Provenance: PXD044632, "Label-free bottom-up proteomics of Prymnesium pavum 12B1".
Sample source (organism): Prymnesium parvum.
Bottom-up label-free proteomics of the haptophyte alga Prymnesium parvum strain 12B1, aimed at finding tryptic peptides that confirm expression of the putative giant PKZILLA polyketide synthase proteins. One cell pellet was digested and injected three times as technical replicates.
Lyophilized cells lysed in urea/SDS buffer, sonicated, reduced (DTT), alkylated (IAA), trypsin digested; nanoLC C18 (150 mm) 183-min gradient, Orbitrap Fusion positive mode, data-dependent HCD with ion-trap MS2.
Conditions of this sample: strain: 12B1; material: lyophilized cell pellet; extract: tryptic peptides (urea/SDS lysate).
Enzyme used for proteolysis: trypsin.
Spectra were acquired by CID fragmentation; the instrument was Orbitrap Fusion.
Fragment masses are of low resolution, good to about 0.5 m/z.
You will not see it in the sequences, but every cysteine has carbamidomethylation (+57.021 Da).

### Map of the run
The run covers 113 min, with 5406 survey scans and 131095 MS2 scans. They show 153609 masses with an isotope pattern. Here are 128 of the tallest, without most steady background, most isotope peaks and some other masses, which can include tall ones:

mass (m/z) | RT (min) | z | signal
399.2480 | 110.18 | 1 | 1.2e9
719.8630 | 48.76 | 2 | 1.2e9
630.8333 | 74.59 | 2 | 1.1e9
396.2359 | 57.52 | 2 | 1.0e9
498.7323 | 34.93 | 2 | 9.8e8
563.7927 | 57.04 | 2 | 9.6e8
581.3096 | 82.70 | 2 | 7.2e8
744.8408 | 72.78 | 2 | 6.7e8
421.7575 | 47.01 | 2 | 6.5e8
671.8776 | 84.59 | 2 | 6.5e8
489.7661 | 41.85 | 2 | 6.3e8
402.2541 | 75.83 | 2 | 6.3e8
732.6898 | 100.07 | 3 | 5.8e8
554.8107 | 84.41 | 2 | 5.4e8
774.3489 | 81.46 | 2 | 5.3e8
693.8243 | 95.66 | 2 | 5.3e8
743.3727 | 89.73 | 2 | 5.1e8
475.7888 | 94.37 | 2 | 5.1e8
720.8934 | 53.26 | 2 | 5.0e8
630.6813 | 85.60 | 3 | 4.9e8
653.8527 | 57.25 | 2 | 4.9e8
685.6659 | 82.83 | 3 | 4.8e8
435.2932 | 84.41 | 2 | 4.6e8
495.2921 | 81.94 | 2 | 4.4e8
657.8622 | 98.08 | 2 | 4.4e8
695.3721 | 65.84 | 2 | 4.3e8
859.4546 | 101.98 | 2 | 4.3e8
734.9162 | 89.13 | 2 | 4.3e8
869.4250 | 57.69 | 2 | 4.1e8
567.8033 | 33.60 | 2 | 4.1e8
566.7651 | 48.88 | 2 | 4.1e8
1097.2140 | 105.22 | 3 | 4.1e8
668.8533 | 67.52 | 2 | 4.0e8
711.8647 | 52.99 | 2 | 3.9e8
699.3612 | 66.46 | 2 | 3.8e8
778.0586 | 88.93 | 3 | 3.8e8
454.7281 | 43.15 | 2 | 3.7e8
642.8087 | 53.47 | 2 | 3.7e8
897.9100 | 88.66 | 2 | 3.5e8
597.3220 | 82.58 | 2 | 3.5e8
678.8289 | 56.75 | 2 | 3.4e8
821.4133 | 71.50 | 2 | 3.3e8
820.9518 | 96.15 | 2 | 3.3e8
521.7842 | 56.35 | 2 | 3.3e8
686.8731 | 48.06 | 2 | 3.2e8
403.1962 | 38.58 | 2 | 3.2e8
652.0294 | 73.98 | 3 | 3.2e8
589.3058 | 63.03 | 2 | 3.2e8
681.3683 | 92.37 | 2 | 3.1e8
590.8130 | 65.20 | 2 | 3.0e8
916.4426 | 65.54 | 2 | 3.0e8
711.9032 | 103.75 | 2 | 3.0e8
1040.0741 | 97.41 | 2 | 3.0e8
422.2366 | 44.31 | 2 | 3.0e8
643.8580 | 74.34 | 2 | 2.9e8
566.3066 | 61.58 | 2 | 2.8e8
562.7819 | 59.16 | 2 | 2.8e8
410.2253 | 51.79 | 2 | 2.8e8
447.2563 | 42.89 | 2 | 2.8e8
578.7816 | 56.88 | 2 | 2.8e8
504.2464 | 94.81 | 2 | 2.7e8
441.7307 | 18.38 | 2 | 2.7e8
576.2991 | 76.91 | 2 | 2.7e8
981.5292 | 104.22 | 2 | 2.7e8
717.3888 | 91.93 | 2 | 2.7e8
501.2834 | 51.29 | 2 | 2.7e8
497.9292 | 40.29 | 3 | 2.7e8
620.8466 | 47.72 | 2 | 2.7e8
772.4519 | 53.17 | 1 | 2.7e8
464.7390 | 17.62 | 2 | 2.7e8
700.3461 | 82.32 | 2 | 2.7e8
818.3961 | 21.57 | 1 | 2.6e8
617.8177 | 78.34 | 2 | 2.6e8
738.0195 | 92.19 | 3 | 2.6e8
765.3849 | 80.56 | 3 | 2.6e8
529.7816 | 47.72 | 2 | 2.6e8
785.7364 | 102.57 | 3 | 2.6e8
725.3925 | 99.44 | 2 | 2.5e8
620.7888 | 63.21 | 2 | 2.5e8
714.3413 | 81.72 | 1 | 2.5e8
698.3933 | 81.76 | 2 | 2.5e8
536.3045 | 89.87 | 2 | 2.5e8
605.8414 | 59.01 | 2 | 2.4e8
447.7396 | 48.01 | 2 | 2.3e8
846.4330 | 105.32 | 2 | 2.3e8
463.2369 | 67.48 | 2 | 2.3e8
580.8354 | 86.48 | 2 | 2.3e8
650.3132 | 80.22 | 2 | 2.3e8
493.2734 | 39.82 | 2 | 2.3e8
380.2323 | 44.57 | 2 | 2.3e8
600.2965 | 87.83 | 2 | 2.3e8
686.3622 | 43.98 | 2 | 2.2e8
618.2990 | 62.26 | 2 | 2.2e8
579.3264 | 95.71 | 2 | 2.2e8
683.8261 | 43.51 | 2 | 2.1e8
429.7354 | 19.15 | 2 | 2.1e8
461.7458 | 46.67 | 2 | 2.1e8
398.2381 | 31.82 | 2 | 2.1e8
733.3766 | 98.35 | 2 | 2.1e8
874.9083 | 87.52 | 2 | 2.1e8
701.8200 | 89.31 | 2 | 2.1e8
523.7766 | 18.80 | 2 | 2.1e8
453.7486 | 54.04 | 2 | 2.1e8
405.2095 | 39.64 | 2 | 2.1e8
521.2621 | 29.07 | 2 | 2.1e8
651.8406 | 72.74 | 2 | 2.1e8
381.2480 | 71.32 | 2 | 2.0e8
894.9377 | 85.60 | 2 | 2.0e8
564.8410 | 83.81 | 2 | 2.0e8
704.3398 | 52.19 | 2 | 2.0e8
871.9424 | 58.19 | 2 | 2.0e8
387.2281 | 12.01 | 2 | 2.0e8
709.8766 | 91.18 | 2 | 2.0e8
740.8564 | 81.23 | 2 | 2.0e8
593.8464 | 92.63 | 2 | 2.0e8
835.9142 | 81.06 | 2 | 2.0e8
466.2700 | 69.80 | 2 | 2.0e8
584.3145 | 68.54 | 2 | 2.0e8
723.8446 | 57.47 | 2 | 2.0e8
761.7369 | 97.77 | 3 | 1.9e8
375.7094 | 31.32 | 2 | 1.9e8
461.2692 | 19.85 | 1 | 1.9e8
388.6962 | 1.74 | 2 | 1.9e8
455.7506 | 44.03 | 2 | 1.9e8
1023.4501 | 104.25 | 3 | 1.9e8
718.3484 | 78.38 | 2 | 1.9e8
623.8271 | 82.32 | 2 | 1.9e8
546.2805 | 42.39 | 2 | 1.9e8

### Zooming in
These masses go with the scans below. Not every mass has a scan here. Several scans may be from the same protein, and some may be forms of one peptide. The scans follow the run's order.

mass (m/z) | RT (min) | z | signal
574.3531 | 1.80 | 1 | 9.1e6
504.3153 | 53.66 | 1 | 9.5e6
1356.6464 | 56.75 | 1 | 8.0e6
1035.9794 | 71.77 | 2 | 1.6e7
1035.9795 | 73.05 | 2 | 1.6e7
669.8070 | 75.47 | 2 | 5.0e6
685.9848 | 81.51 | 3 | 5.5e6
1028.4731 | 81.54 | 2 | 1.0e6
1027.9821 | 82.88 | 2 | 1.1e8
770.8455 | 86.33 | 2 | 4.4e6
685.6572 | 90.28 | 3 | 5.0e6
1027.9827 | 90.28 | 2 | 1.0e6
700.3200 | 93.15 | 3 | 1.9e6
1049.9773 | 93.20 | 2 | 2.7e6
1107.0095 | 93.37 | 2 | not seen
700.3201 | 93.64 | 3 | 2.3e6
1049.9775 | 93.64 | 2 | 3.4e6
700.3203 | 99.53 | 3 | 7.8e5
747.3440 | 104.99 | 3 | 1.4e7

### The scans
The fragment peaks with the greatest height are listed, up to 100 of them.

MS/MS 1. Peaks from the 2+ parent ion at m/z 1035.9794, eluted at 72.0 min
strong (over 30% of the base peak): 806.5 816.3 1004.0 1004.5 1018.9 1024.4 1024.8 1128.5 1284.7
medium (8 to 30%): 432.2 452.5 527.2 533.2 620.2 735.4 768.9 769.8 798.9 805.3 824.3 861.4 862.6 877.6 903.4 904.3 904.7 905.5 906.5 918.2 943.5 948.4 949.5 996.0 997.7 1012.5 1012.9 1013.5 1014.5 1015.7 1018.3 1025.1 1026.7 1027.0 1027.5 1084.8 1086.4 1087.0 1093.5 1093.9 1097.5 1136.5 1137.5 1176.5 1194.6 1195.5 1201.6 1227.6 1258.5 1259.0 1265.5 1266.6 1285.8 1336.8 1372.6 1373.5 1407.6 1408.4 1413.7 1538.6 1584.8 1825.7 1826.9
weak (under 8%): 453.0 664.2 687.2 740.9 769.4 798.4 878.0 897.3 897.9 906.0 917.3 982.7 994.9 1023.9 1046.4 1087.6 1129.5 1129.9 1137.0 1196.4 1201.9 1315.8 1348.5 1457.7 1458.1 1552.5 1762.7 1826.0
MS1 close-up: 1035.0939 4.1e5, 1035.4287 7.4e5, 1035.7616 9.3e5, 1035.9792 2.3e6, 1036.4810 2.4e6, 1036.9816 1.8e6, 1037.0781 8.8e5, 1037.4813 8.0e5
Peptide matches: {"FLYSM(ox)EGVNHAAAMTGEVK": 0.99}
From: Ribulose bisphosphate carboxylase large chain (rbcL, Q9GFX2)
Ions assigned: y4 432.2, y5 533.2, y6 664.2, y7 735.4, y8 806.5, y9 877.6, y10 1014.5, y11 1128.5, y12 1227.6, y13 1284.7, y14 1413.7, y16++ 824.3, y17++ 906.0, b8 943.5, b10 1194.6, b11 1265.5, b12 1336.8, b13 1407.6, b14 1538.6, b17 1825.7, b6-H2O 769.4, b10-H2O 1176.5, a7 816.3, p-H2O++ 1027.0, y11 isotope 1129.5, b11 isotope 1266.6, y13 isotope 1285.8

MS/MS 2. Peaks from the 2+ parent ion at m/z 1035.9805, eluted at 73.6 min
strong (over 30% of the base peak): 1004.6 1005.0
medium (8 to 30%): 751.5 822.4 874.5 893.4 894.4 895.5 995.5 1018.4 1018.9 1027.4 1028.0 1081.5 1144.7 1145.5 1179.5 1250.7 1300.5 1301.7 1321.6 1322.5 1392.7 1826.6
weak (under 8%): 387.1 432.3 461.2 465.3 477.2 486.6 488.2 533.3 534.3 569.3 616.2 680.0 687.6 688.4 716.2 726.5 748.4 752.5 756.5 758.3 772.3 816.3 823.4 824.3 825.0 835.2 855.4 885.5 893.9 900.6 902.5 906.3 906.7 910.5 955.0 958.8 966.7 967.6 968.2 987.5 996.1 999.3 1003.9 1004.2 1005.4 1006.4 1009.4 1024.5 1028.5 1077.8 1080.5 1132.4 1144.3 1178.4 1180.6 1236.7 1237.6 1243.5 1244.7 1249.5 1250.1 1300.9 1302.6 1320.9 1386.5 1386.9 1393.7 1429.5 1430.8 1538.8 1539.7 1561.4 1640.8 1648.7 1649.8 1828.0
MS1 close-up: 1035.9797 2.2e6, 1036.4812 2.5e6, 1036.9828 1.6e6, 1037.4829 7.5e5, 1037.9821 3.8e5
Same precursor as scan 1, but 2 min later. A modification may sit on another residue here, which would move the fragments between the two sites. Recurring here: that scan's b14, y4 and y5.
Peptide matches: {"FLYSMEGVNHAAAM(ox)TGEVK": 0.99}
From: Ribulose bisphosphate carboxylase large chain (rbcL, Q9GFX2)
Ions assigned: y4 432.3, y5 533.3, y7 751.5, y8 822.4, y9 893.4, y11 1144.7, y12 1243.5, y13 1300.5, y14 1429.5, b10 1178.4, b11 1249.5, b14 1538.8, b9-NH3 1024.5, p-NH3++ 1028.0, y8 isotope 823.4, y12 isotope 1244.7

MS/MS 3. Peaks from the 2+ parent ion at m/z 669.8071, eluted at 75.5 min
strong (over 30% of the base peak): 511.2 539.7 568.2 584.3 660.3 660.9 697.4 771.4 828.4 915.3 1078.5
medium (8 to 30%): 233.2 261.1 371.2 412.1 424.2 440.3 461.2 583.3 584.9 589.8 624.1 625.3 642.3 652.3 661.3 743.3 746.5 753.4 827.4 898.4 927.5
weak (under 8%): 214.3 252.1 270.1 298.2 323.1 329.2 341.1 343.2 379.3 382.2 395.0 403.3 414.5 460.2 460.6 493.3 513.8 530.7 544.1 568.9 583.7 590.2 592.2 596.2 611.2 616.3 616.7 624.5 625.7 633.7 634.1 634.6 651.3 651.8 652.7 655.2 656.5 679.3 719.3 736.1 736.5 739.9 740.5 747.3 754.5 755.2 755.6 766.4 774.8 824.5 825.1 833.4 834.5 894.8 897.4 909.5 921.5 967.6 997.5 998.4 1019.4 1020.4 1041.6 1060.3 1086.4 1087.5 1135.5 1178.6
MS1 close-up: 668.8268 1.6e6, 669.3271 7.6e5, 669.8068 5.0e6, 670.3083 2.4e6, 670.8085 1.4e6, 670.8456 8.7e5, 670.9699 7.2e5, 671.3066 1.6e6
Relative to scan 2, this peptide measures about 732.35 Da lighter. Shared peaks include that scan's b10. Moved by the same mass: that scan's y11 to 412.1 (y4 here), y13 to 568.2 (y6 here), y14 to 697.4 (y7 here).
Peptide matches: {"FLYSMEGVNHAA": 0.99}
From: Ribulose bisphosphate carboxylase large chain (rbcL, Q9GFX2)
Ions assigned: y3 298.2, y4 412.1, y6 568.2, y7 697.4, y8 828.4, y9 915.3, y10 1078.5, y10++ 539.7, b2 261.1, b3 424.2, b5 642.3, b6 771.4, b8 927.5, b10 1178.6, b10++ 589.8, y7-H2O 679.3, y9-H2O 897.4, y9-NH3 898.4, b6-H2O 753.4, a2 233.2, a6 743.3, y5 or b4 511.2, b11++ or b5-NH3 625.3, p-H2O++ 660.9, b6-H2O isotope 754.5

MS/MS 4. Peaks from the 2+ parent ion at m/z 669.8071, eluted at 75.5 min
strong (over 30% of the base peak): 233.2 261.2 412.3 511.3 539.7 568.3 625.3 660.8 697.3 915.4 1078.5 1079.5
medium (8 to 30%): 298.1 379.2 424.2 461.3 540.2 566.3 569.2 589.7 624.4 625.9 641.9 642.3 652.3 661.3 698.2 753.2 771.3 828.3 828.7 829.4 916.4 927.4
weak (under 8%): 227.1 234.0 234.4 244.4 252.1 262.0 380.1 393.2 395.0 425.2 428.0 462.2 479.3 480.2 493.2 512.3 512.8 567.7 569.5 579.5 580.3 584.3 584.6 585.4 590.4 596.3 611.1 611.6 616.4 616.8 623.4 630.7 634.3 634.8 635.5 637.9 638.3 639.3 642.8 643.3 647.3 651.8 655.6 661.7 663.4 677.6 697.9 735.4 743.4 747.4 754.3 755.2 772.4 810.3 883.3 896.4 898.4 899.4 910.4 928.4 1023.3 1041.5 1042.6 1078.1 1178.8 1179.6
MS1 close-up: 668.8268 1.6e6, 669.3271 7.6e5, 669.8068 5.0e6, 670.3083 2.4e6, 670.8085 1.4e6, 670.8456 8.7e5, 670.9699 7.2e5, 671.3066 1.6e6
Same precursor as scan 3 and at about the same time. Recurring here: scan 3's b10++, y3, y4, y6, y7, y9, y10 and y10++.
Peptide matches: {"FLYSMEGVNHAA": 0.99}
From: Ribulose bisphosphate carboxylase large chain (rbcL, Q9GFX2)
Ions assigned: y3 298.1, y4 412.3, y5 511.3, y6 568.3, y7 697.3, y9 915.4, y10 1078.5, y10++ 539.7, b2 261.2, b3 424.2, b5 642.3, b6 771.3, b8 927.4, b9 1041.5, b10++ 589.7, b11++ 625.3, b5-H2O 624.4, a2 233.2, a6 743.4, y8 or b7 828.3, p-H2O++ 660.8, b3 isotope 425.2, y5 isotope 512.3, y6 isotope 569.2, b6 isotope 772.4, y9 isotope 916.4, b8 isotope 928.4, y10 isotope 1079.5

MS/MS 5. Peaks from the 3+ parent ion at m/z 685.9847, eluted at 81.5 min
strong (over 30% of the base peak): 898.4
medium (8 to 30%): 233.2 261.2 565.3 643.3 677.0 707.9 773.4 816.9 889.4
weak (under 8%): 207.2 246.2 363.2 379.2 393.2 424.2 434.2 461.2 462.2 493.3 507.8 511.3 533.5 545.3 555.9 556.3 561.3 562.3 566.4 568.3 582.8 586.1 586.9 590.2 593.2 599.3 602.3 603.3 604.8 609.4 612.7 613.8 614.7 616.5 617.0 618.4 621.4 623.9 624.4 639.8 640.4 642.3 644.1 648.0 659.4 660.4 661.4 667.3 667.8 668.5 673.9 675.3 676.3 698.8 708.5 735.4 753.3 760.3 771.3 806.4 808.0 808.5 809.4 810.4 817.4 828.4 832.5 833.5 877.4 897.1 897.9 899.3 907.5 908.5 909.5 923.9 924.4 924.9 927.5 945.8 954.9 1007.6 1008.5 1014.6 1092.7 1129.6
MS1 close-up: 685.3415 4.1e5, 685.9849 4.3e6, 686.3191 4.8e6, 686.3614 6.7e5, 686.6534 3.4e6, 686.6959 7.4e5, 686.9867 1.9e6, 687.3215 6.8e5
Against scan 1, this peptide measures about 15.01 Da lighter. Shared peaks include scan 1's y7. Shifted by that mass, divided by the ion's charge: scan 1's y16++ to 816.9, y17++ to 898.4.
Peptide matches: {"FLYSMEGVN(deam)HAAAMTGEVK": 0.99}
From: Ribulose bisphosphate carboxylase large chain (rbcL, Q9GFX2)
Ions assigned: y7 735.4, y11++ 565.3, y13++ 643.3, y14++ 707.9, y15++ 773.4, y16++ 816.9, y17++ 898.4, y18++ 954.9, b2 261.2, b3 424.2, b4 511.3, b5 642.3, b6 771.3, b8 927.5, y11-H2O++ 556.3, y14-H2O++ 698.8, y16-H2O++ 808.0, y17-H2O++ 889.4, b5-H2O 624.4, a2 233.2

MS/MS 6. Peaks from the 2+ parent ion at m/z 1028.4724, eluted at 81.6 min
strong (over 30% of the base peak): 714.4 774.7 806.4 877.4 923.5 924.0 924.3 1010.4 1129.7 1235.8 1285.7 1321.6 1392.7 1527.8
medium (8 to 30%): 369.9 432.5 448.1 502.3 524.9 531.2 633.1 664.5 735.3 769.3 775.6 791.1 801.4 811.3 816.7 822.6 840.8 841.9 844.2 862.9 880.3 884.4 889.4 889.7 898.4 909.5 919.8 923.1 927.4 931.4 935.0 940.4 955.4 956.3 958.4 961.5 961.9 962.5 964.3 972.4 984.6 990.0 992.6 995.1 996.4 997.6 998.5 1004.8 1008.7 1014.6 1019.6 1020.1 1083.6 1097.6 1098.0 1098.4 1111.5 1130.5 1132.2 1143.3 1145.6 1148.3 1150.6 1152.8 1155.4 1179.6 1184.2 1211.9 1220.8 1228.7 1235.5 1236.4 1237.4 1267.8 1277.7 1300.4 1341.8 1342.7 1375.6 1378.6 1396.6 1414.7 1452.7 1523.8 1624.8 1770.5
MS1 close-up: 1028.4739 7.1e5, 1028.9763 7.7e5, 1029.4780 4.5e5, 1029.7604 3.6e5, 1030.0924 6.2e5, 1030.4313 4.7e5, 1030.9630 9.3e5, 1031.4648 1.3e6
Same neutral mass as scan 5, at another charge and at about the same time. Shared peaks include that scan's b8, y7 and y17++.
Peptide matches: {"FLYSMEGVN(deam)HAAAMTGEVK": 0.98}
From: Ribulose bisphosphate carboxylase large chain (rbcL, Q9GFX2)
Ions assigned: y4 432.5, y6 664.5, y7 735.3, y8 806.4, y9 877.4, y10 1014.6, y11 1129.7, y12 1228.7, y13 1285.7, y14 1414.7, y17++ 898.4, b8 927.4, b10 1179.6, b12 1321.6, b13 1392.7, b14 1523.8, b15 1624.8, y11-H2O 1111.5, b8-H2O 909.5, b13-NH3 1375.6, p-H2O++ 1019.6, y11 isotope 1130.5

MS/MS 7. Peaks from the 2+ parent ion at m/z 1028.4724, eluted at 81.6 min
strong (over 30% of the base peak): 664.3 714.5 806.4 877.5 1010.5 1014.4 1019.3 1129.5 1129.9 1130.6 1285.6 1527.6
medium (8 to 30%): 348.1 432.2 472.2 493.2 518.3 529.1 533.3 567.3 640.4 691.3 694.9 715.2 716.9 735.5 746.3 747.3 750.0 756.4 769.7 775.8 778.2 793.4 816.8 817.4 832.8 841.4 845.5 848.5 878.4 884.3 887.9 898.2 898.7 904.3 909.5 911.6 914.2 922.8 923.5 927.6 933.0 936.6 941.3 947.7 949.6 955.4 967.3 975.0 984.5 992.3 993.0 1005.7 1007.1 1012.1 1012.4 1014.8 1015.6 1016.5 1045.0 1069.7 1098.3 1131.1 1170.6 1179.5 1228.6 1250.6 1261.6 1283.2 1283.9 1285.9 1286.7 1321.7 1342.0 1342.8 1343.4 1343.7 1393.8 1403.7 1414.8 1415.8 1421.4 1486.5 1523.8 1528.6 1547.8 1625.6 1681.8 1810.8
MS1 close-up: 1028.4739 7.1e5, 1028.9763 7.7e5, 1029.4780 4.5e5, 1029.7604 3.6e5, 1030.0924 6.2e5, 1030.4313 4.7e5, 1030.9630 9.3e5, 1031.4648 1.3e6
The same precursor as scan 6 and at about the same time. Shared peaks include that scan's y8, y9, y10, y11, y12, y13, y14 and y17++.
Peptide matches: {"FLYSMEGVN(deam)HAAAMTGEVK": 0.95}
From: Ribulose bisphosphate carboxylase large chain (rbcL, Q9GFX2)
Ions assigned: y4 432.2, y5 533.3, y6 664.3, y7 735.5, y8 806.4, y9 877.5, y10 1014.4, y11 1129.5, y12 1228.6, y13 1285.6, y14 1414.8, y17++ 898.7, b8 927.6, b10 1179.5, b11 1250.6, b12 1321.7, b14 1523.8, b16 1681.8, b17 1810.8, b4-H2O 493.2, b8-H2O 909.5, p-H2O++ 1019.3, y9 isotope 878.4, y14 isotope 1415.8

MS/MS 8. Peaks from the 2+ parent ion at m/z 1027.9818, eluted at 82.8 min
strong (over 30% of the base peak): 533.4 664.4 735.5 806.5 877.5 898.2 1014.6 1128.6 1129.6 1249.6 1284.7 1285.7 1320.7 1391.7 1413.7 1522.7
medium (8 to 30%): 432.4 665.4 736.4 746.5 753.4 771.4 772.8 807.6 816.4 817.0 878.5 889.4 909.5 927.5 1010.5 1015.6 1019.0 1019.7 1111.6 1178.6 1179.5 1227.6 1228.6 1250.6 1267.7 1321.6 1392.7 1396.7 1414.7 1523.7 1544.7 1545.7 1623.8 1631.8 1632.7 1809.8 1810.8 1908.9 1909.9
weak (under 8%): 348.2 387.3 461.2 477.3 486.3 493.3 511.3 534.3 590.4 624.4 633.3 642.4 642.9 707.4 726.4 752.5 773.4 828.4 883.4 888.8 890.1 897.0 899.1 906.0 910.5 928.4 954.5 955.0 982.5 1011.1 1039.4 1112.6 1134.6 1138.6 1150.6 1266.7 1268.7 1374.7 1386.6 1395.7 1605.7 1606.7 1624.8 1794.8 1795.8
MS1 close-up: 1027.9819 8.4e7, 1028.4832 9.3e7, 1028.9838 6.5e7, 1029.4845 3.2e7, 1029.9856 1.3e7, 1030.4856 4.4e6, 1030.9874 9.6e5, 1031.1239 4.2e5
Relative to scan 6, this peptide measures about 0.98 Da lighter. Shared peaks include that scan's b8, y4, y6, y7, y8, y9, y10 and y17++.
Peptide matches: {"FLYSMEGVNHAAAMTGEVK": 0.99}
From: Ribulose bisphosphate carboxylase large chain (rbcL, Q9GFX2)
Ions assigned: y4 432.4, y5 533.4, y6 664.4, y7 735.5, y8 806.5, y9 877.5, y10 1014.6, y11 1128.6, y12 1227.6, y13 1284.7, y13++ 642.9, y14 1413.7, y14++ 707.4, y15 1544.7, y15++ 772.8, y16 1631.8, y16++ 816.4, y17 1794.8, y17++ 898.2, y18++ 954.5, b4 511.3, b5 642.4, b6 771.4, b7 828.4, b8 927.5, b10 1178.6, b11 1249.6, b12 1320.7, b13 1391.7, b14 1522.7, b15 1623.8, b17 1809.8, b18 1908.9, y11-NH3 1111.6, y13-H2O 1266.7, y13-NH3 1267.7, y14-H2O 1395.7, y14-NH3 1396.7, b4-H2O 493.3, b5-H2O 624.4, b6-H2O 753.4, b8-H2O 909.5, b13-NH3 1374.7, b15-H2O 1605.7, b15-NH3 1606.7, a10 1150.6, p-H2O++ 1019.0, y5 isotope 534.3, y6 isotope 665.4, y7 isotope 736.4, y8 isotope 807.6, y9 isotope 878.5, b8 isotope 928.4, y10 isotope 1015.6, y11-NH3 isotope 1112.6, y11 isotope 1129.6, b10 isotope 1179.5, y12 isotope 1228.6, b11 isotope 1250.6, y13-NH3 isotope 1268.7, y13 isotope 1285.7, b12 isotope 1321.6, b13 isotope 1392.7, y14 isotope 1414.7, b14 isotope 1523.7, y15 isotope 1545.7, b15 isotope 1624.8, y16 isotope 1632.7, y17 isotope 1795.8, b17 isotope 1810.8, b18 isotope 1909.9

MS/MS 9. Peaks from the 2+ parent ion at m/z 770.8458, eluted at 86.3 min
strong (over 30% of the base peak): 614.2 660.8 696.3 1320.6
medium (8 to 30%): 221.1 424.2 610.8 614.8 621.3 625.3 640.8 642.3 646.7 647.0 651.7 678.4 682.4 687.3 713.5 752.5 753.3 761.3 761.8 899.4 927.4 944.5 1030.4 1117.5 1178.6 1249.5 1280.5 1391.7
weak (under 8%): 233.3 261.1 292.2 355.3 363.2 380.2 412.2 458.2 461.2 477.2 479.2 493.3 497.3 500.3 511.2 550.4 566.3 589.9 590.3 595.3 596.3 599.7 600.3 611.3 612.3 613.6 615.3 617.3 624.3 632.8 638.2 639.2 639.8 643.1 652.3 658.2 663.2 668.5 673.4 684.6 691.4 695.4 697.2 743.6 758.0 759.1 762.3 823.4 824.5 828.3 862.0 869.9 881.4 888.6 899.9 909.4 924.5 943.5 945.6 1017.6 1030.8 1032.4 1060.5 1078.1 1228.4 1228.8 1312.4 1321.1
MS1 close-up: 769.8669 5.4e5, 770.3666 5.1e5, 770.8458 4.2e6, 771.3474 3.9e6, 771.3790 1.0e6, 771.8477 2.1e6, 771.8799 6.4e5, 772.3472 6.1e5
Against scan 3, this peptide measures about 202.08 Da heavier. Recurring here: scan 3's b2, b3, b5, b8 and b10. Moved by the same mass: that scan's y3 to 500.3 (y5 here), y4 to 614.2 (y6 here), y7 to 899.4 (y9 here), y8 to 1030.4 (y10 here), y9 to 1117.5 (y11 here).
Peptide matches: {"FLYSMEGVNHAAAM": 0.99}
From: Ribulose bisphosphate carboxylase large chain (rbcL, Q9GFX2)
Ions assigned: y2 221.1, y3 292.2, y4 363.2, y5 500.3, y6 614.2, y7 713.5, y9 899.4, y10 1030.4, y11 1117.5, y12 1280.5, y12++ 640.8, b2 261.1, b3 424.2, b4 511.2, b5 642.3, b7 828.3, b8 927.4, b10 1178.6, b11 1249.5, b12 1320.6, b12++ 660.8, b13 1391.7, y7-H2O 695.4, y9-H2O 881.4, b4-H2O 493.3, b5-H2O 624.3, b8-H2O 909.4, b11++ or b5-NH3 625.3, b13++ or y7-NH3 696.3, p-H2O++ 761.8, b5 isotope 643.1

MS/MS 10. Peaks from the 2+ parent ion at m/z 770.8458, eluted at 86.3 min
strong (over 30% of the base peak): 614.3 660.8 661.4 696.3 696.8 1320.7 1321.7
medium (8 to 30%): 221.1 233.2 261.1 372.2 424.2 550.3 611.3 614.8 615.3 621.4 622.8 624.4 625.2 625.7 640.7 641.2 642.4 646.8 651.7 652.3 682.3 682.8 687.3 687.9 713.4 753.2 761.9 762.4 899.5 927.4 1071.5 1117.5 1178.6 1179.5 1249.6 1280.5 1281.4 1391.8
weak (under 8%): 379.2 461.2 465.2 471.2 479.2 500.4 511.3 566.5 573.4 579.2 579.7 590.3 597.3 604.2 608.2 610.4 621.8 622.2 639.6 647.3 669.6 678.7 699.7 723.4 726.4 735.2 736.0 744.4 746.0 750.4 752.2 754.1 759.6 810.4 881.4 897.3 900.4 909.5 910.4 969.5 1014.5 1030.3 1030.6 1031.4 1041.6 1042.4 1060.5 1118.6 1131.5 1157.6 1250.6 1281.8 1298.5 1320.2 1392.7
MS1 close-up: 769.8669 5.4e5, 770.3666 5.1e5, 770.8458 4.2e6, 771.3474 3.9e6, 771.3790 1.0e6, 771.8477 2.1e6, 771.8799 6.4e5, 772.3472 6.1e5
The same precursor as scan 9 and at about the same time. The peaks in common include scan 9's y5, y6, y7, y9, y10, y11, y12 and y12++.
Peptide matches: {"FLYSMEGVNHAAAM": 0.99}
From: Ribulose bisphosphate carboxylase large chain (rbcL, Q9GFX2)
Ions assigned: y2 221.1, y5 500.4, y6 614.3, y7 713.4, y9 899.5, y10 1030.6, y11 1117.5, y12 1280.5, y12++ 640.7, b2 261.1, b3 424.2, b4 511.3, b5 642.4, b8 927.4, b9 1041.6, b10 1178.6, b11 1249.6, b12 1320.7, b12++ 660.8, b13 1391.8, y6-NH3 597.3, y9-H2O 881.4, b5-H2O 624.4, b7-H2O 810.4, b8-H2O 909.5, a2 233.2, b13++ or y7-NH3 696.3, p-H2O++ 761.9, y9 isotope 900.4, b8-H2O isotope 910.4, b9 isotope 1042.4, y11 isotope 1118.6, b10 isotope 1179.5, b11 isotope 1250.6, y12 isotope 1281.4, b12 isotope 1321.7, b13 isotope 1392.7

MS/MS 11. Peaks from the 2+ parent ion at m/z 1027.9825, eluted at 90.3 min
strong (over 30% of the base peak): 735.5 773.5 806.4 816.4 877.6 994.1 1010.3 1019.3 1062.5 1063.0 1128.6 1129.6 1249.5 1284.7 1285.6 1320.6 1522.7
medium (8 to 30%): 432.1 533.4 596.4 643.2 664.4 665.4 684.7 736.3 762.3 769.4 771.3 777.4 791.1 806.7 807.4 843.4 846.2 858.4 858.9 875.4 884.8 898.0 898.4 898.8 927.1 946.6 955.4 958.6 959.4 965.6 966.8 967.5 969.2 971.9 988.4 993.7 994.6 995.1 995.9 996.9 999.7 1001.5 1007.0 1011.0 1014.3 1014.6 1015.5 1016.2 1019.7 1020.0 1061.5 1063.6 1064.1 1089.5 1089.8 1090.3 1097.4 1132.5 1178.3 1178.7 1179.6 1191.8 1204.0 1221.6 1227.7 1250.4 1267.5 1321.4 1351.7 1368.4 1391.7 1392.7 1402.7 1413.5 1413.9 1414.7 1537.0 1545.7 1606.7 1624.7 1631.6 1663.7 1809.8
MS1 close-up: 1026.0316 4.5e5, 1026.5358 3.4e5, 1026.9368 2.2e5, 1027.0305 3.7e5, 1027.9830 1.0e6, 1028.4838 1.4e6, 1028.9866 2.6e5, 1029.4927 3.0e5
Same precursor as scan 8, but 8 min later. Shared peaks include scan 8's y8, y9, y10, y11, y12, y13, y16++ and y17++.
Peptide matches: {"FLYSMEGVNHAAAMTGEVK": 0.99}
From: Ribulose bisphosphate carboxylase large chain (rbcL, Q9GFX2)
Ions assigned: y5 533.4, y6 664.4, y7 735.5, y8 806.4, y9 877.6, y10 1014.6, y11 1128.6, y12 1227.7, y13 1284.7, y16++ 816.4, y17++ 898.0, b6 771.3, b11 1249.5, b12 1320.6, b13 1391.7, b14 1522.7, b17 1809.8, a11 1221.6, p-H2O++ 1019.3, y7 isotope 736.3, y10 isotope 1015.5, b11 isotope 1250.4, y13 isotope 1285.6, b13 isotope 1392.7

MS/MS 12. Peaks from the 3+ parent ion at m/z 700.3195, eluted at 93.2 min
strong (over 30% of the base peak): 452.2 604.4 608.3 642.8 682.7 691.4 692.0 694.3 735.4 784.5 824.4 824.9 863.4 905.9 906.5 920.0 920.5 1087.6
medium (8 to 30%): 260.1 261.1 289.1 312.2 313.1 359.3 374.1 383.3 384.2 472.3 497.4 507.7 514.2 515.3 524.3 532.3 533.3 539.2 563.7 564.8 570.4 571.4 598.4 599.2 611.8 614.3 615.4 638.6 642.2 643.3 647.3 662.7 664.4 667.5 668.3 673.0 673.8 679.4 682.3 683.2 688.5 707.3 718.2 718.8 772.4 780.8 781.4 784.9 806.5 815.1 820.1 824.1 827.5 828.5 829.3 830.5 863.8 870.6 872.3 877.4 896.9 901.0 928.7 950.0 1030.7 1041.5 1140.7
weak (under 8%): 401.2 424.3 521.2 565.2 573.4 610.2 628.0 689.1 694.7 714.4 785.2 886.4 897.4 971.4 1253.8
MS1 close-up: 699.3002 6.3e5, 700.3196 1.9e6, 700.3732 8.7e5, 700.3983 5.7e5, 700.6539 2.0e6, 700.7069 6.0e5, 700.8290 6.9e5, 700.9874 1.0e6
Against scan 1, the neutral mass is about 27.99 Da heavier. The peaks in common include that scan's y6, y7, y8, y9, y16++ and y17++. Moved by the same mass: scan 1's b8 to 971.4.
Peptide matches: {"(fo)-FLYSM(ox)EGVNHAAAMTGEVK": 0.85}
From: Ribulose bisphosphate carboxylase large chain (rbcL, Q9GFX2)
Ions assigned: y6 664.4, y7 735.4, y8 806.5, y9 877.4, y11++ 564.8, y12++ 614.3, y13++ 642.8, y14++ 707.3, y15++ 780.8, y16++ 824.4, y17++ 905.9, y17+++ 604.4, b2 289.1, b3 452.2, b4 539.2, b7 872.3, b8 971.4, b10++ 611.8, b12++ 682.7, b5-H2O 668.3, a2 261.1, a3 424.3, b11++ or y6-NH3 647.3, p-H2O+++ 694.3

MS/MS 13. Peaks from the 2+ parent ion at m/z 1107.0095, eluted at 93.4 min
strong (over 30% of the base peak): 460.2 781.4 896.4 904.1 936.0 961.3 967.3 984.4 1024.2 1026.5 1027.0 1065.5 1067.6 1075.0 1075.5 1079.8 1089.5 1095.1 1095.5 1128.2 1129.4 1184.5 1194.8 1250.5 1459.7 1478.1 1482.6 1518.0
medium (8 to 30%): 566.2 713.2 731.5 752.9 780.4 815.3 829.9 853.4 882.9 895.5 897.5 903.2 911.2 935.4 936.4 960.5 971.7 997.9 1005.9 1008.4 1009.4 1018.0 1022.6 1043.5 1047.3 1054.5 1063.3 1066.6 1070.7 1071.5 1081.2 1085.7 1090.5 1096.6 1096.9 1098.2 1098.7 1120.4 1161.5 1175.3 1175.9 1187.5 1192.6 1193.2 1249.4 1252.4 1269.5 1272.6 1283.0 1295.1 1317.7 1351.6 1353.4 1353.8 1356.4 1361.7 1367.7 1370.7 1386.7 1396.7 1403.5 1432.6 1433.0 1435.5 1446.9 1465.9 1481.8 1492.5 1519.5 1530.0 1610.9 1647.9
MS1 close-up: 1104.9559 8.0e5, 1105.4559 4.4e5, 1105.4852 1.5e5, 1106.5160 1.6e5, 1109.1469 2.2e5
Peptide matches: {"GGLDFLKDDENIN(deam)SQPFM(ox)R": 0.95}
From: Ribulose bisphosphate carboxylase large chain (rbcL, Q9GFX2)
Ions assigned: y4 566.2, y6 781.4, y7 896.4, y8 1009.4, y10 1252.4, y11 1367.7, y12 1482.6, y13 1610.9, y15++ 936.0, b7 731.5, b12 1317.7, b13 1432.6, b14 1519.5, b15 1647.9, b11-NH3 1187.5, p-H2O++ 1098.2, y7 isotope 897.5

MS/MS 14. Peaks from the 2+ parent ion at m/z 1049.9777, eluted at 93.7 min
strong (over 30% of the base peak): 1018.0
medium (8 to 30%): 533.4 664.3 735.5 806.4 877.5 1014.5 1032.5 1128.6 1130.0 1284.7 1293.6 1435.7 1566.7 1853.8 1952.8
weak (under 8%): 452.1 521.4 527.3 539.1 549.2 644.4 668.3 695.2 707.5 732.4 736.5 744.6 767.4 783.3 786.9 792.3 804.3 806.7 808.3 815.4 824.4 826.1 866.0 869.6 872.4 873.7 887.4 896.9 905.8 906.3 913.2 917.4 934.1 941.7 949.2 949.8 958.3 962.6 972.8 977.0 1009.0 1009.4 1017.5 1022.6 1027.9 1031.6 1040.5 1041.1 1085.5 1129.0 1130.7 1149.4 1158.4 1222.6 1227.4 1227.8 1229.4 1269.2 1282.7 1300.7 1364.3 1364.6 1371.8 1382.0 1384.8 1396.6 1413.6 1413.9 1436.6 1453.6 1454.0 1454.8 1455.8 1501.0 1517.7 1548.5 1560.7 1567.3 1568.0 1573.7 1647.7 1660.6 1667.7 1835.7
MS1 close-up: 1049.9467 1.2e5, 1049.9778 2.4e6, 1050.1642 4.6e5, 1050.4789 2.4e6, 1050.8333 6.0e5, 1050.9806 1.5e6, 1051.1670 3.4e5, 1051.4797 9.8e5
Same neutral mass as scan 12, in a different charge state. Recurring here: that scan's b7, y6, y7, y8, y9 and y16++.
Peptide matches: {"(fo)-FLYSM(ox)EGVNHAAAMTGEVK": 0.90}
From: Ribulose bisphosphate carboxylase large chain (rbcL, Q9GFX2)
Ions assigned: y5 533.4, y6 664.3, y7 735.5, y8 806.4, y9 877.5, y10 1014.5, y11 1128.6, y12 1227.8, y13 1284.7, y15 1560.7, y16 1647.7, y16++ 824.4, b6 815.4, b7 872.4, b9 1085.5, b10 1222.6, b11 1293.6, b12 1364.6, b13 1435.7, b14 1566.7, b15 1667.7, b17 1853.8, b18 1952.8, b4-H2O 521.4, b5-H2O 668.3, y7 isotope 736.5, b13 isotope 1436.6

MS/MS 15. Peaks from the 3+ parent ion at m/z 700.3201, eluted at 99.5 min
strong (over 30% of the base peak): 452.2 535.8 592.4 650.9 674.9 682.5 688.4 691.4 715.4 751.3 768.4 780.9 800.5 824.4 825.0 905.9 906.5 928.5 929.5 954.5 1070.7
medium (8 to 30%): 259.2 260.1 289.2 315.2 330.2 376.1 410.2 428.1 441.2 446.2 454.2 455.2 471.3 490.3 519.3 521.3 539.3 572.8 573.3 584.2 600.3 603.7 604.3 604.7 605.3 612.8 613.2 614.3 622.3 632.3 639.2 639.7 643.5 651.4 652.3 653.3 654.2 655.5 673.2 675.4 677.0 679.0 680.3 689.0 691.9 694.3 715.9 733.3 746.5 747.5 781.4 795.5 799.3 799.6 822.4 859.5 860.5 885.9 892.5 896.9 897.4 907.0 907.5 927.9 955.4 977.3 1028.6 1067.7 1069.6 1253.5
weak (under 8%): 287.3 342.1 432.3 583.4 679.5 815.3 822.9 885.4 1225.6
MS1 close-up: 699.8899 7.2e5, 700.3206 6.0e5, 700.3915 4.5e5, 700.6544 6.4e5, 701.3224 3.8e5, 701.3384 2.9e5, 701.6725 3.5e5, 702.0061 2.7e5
The same precursor as scan 12, but 6 min later. A modification may sit on another residue here, which would move the fragments between the two sites. Shared peaks include scan 12's b2, b3, b4, y15++, y16++ and y17++.
Peptide matches: {"(fo)-FLYSMEGVNHAAAM(ox)TGEVK": 0.85}
From: Ribulose bisphosphate carboxylase large chain (rbcL, Q9GFX2)
Ions assigned: y4 432.3, y6 680.3, y7 751.3, y8 822.4, y11++ 572.8, y12++ 622.3, y13++ 650.9, y14++ 715.4, y15++ 780.9, y16++ 824.4, y17++ 905.9, b2 289.2, b3 452.2, b4 539.3, b6 799.3, b10++ 603.7, b11++ 639.2, b12++ 674.9, y7-H2O 733.3, y12-H2O 1225.6, y16-H2O++ 815.3, b5-H2O 652.3, b4-H2O or y15+++ 521.3

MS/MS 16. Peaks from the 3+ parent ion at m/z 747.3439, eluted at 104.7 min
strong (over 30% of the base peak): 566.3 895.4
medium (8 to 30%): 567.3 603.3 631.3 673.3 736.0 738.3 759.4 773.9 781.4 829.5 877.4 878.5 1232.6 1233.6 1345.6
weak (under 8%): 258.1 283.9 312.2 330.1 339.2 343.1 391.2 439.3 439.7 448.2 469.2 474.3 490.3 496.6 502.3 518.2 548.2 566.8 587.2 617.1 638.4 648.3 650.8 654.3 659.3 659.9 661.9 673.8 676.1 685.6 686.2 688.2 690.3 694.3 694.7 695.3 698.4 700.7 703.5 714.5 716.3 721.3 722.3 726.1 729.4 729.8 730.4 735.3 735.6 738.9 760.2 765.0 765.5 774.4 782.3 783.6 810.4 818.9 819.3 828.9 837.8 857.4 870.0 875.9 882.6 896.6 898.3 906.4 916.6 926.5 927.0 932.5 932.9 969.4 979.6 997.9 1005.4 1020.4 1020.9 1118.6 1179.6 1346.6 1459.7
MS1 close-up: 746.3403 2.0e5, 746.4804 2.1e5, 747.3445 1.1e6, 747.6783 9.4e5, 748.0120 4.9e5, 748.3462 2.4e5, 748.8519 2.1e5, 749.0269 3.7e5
Against scan 13, the neutral mass is about 27.01 Da heavier. Recurring here: that scan's y4 and y6. Moved by the same mass: scan 13's b13 to 1459.7.
Peptide matches: {"GGLDFLK(fo)DDENINSQPFM(ox)R": 0.75, "(fo)-GGLDFLKDDENINSQPFM(ox)R": 0.15}
Positional isomers that this scan does not fully resolve.
From: Ribulose bisphosphate carboxylase large chain (rbcL, Q9GFX2)
Ions assigned for the first candidate: y3 469.2, y4 566.3, y5 694.3, y6 781.4, y7 895.4, y13++ 819.3, y14++ 875.9, b4 343.1, b5 490.3, b6 603.3, b7 759.4, b10 1118.6, b11 1232.6, b12 1345.6, b12++ 673.3, b13 1459.7, b13++ 730.4, b14++ 773.9, b15++ 837.8, b8-NH3 857.4, y7-H2O or b16-H2O++ 877.4, y6 isotope 782.3, y7 isotope 896.6, b11 isotope 1233.6, b12 isotope 1346.6

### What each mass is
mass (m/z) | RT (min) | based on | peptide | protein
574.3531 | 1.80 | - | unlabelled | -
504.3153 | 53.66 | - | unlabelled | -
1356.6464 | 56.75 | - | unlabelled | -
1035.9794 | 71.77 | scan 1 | FLYSM(ox)EGVNHAAAMTGEVK | rbcL
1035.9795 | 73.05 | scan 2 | FLYSMEGVNHAAAM(ox)TGEVK | rbcL
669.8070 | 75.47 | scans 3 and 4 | FLYSMEGVNHAA | rbcL
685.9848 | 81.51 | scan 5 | FLYSMEGVN(deam)HAAAMTGEVK | rbcL
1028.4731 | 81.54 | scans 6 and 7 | FLYSMEGVN(deam)HAAAMTGEVK | rbcL
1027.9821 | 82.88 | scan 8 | FLYSMEGVNHAAAMTGEVK | rbcL
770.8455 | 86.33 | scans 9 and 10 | FLYSMEGVNHAAAM | rbcL
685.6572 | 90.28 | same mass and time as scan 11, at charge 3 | FLYSMEGVNHAAAMTGEVK | rbcL
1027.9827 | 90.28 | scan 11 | FLYSMEGVNHAAAMTGEVK | rbcL
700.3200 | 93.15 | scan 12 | (fo)-FLYSM(ox)EGVNHAAAMTGEVK | rbcL
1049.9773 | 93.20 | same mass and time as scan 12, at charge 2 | (fo)-FLYSM(ox)EGVNHAAAMTGEVK | rbcL
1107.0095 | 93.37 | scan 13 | GGLDFLKDDENIN(deam)SQPFM(ox)R | rbcL
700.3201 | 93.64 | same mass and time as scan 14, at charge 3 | (fo)-FLYSM(ox)EGVNHAAAMTGEVK | rbcL
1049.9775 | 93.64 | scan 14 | (fo)-FLYSM(ox)EGVNHAAAMTGEVK | rbcL
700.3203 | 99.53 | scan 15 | (fo)-FLYSMEGVNHAAAM(ox)TGEVK | rbcL
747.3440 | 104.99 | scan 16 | GGLDFLK(fo)DDENINSQPFM(ox)R (site uncertain) | rbcL

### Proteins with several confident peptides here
- Scans 1, 2, 3, 4, 5, 6, 7, 8, 9, 10, 11, 12, 13, 14, 15 and 16: 4 peptides of Ribulose bisphosphate carboxylase large chain (rbcL, Q9GFX2). These scans cover residues 170-188 and 193-211 of its 459 residues.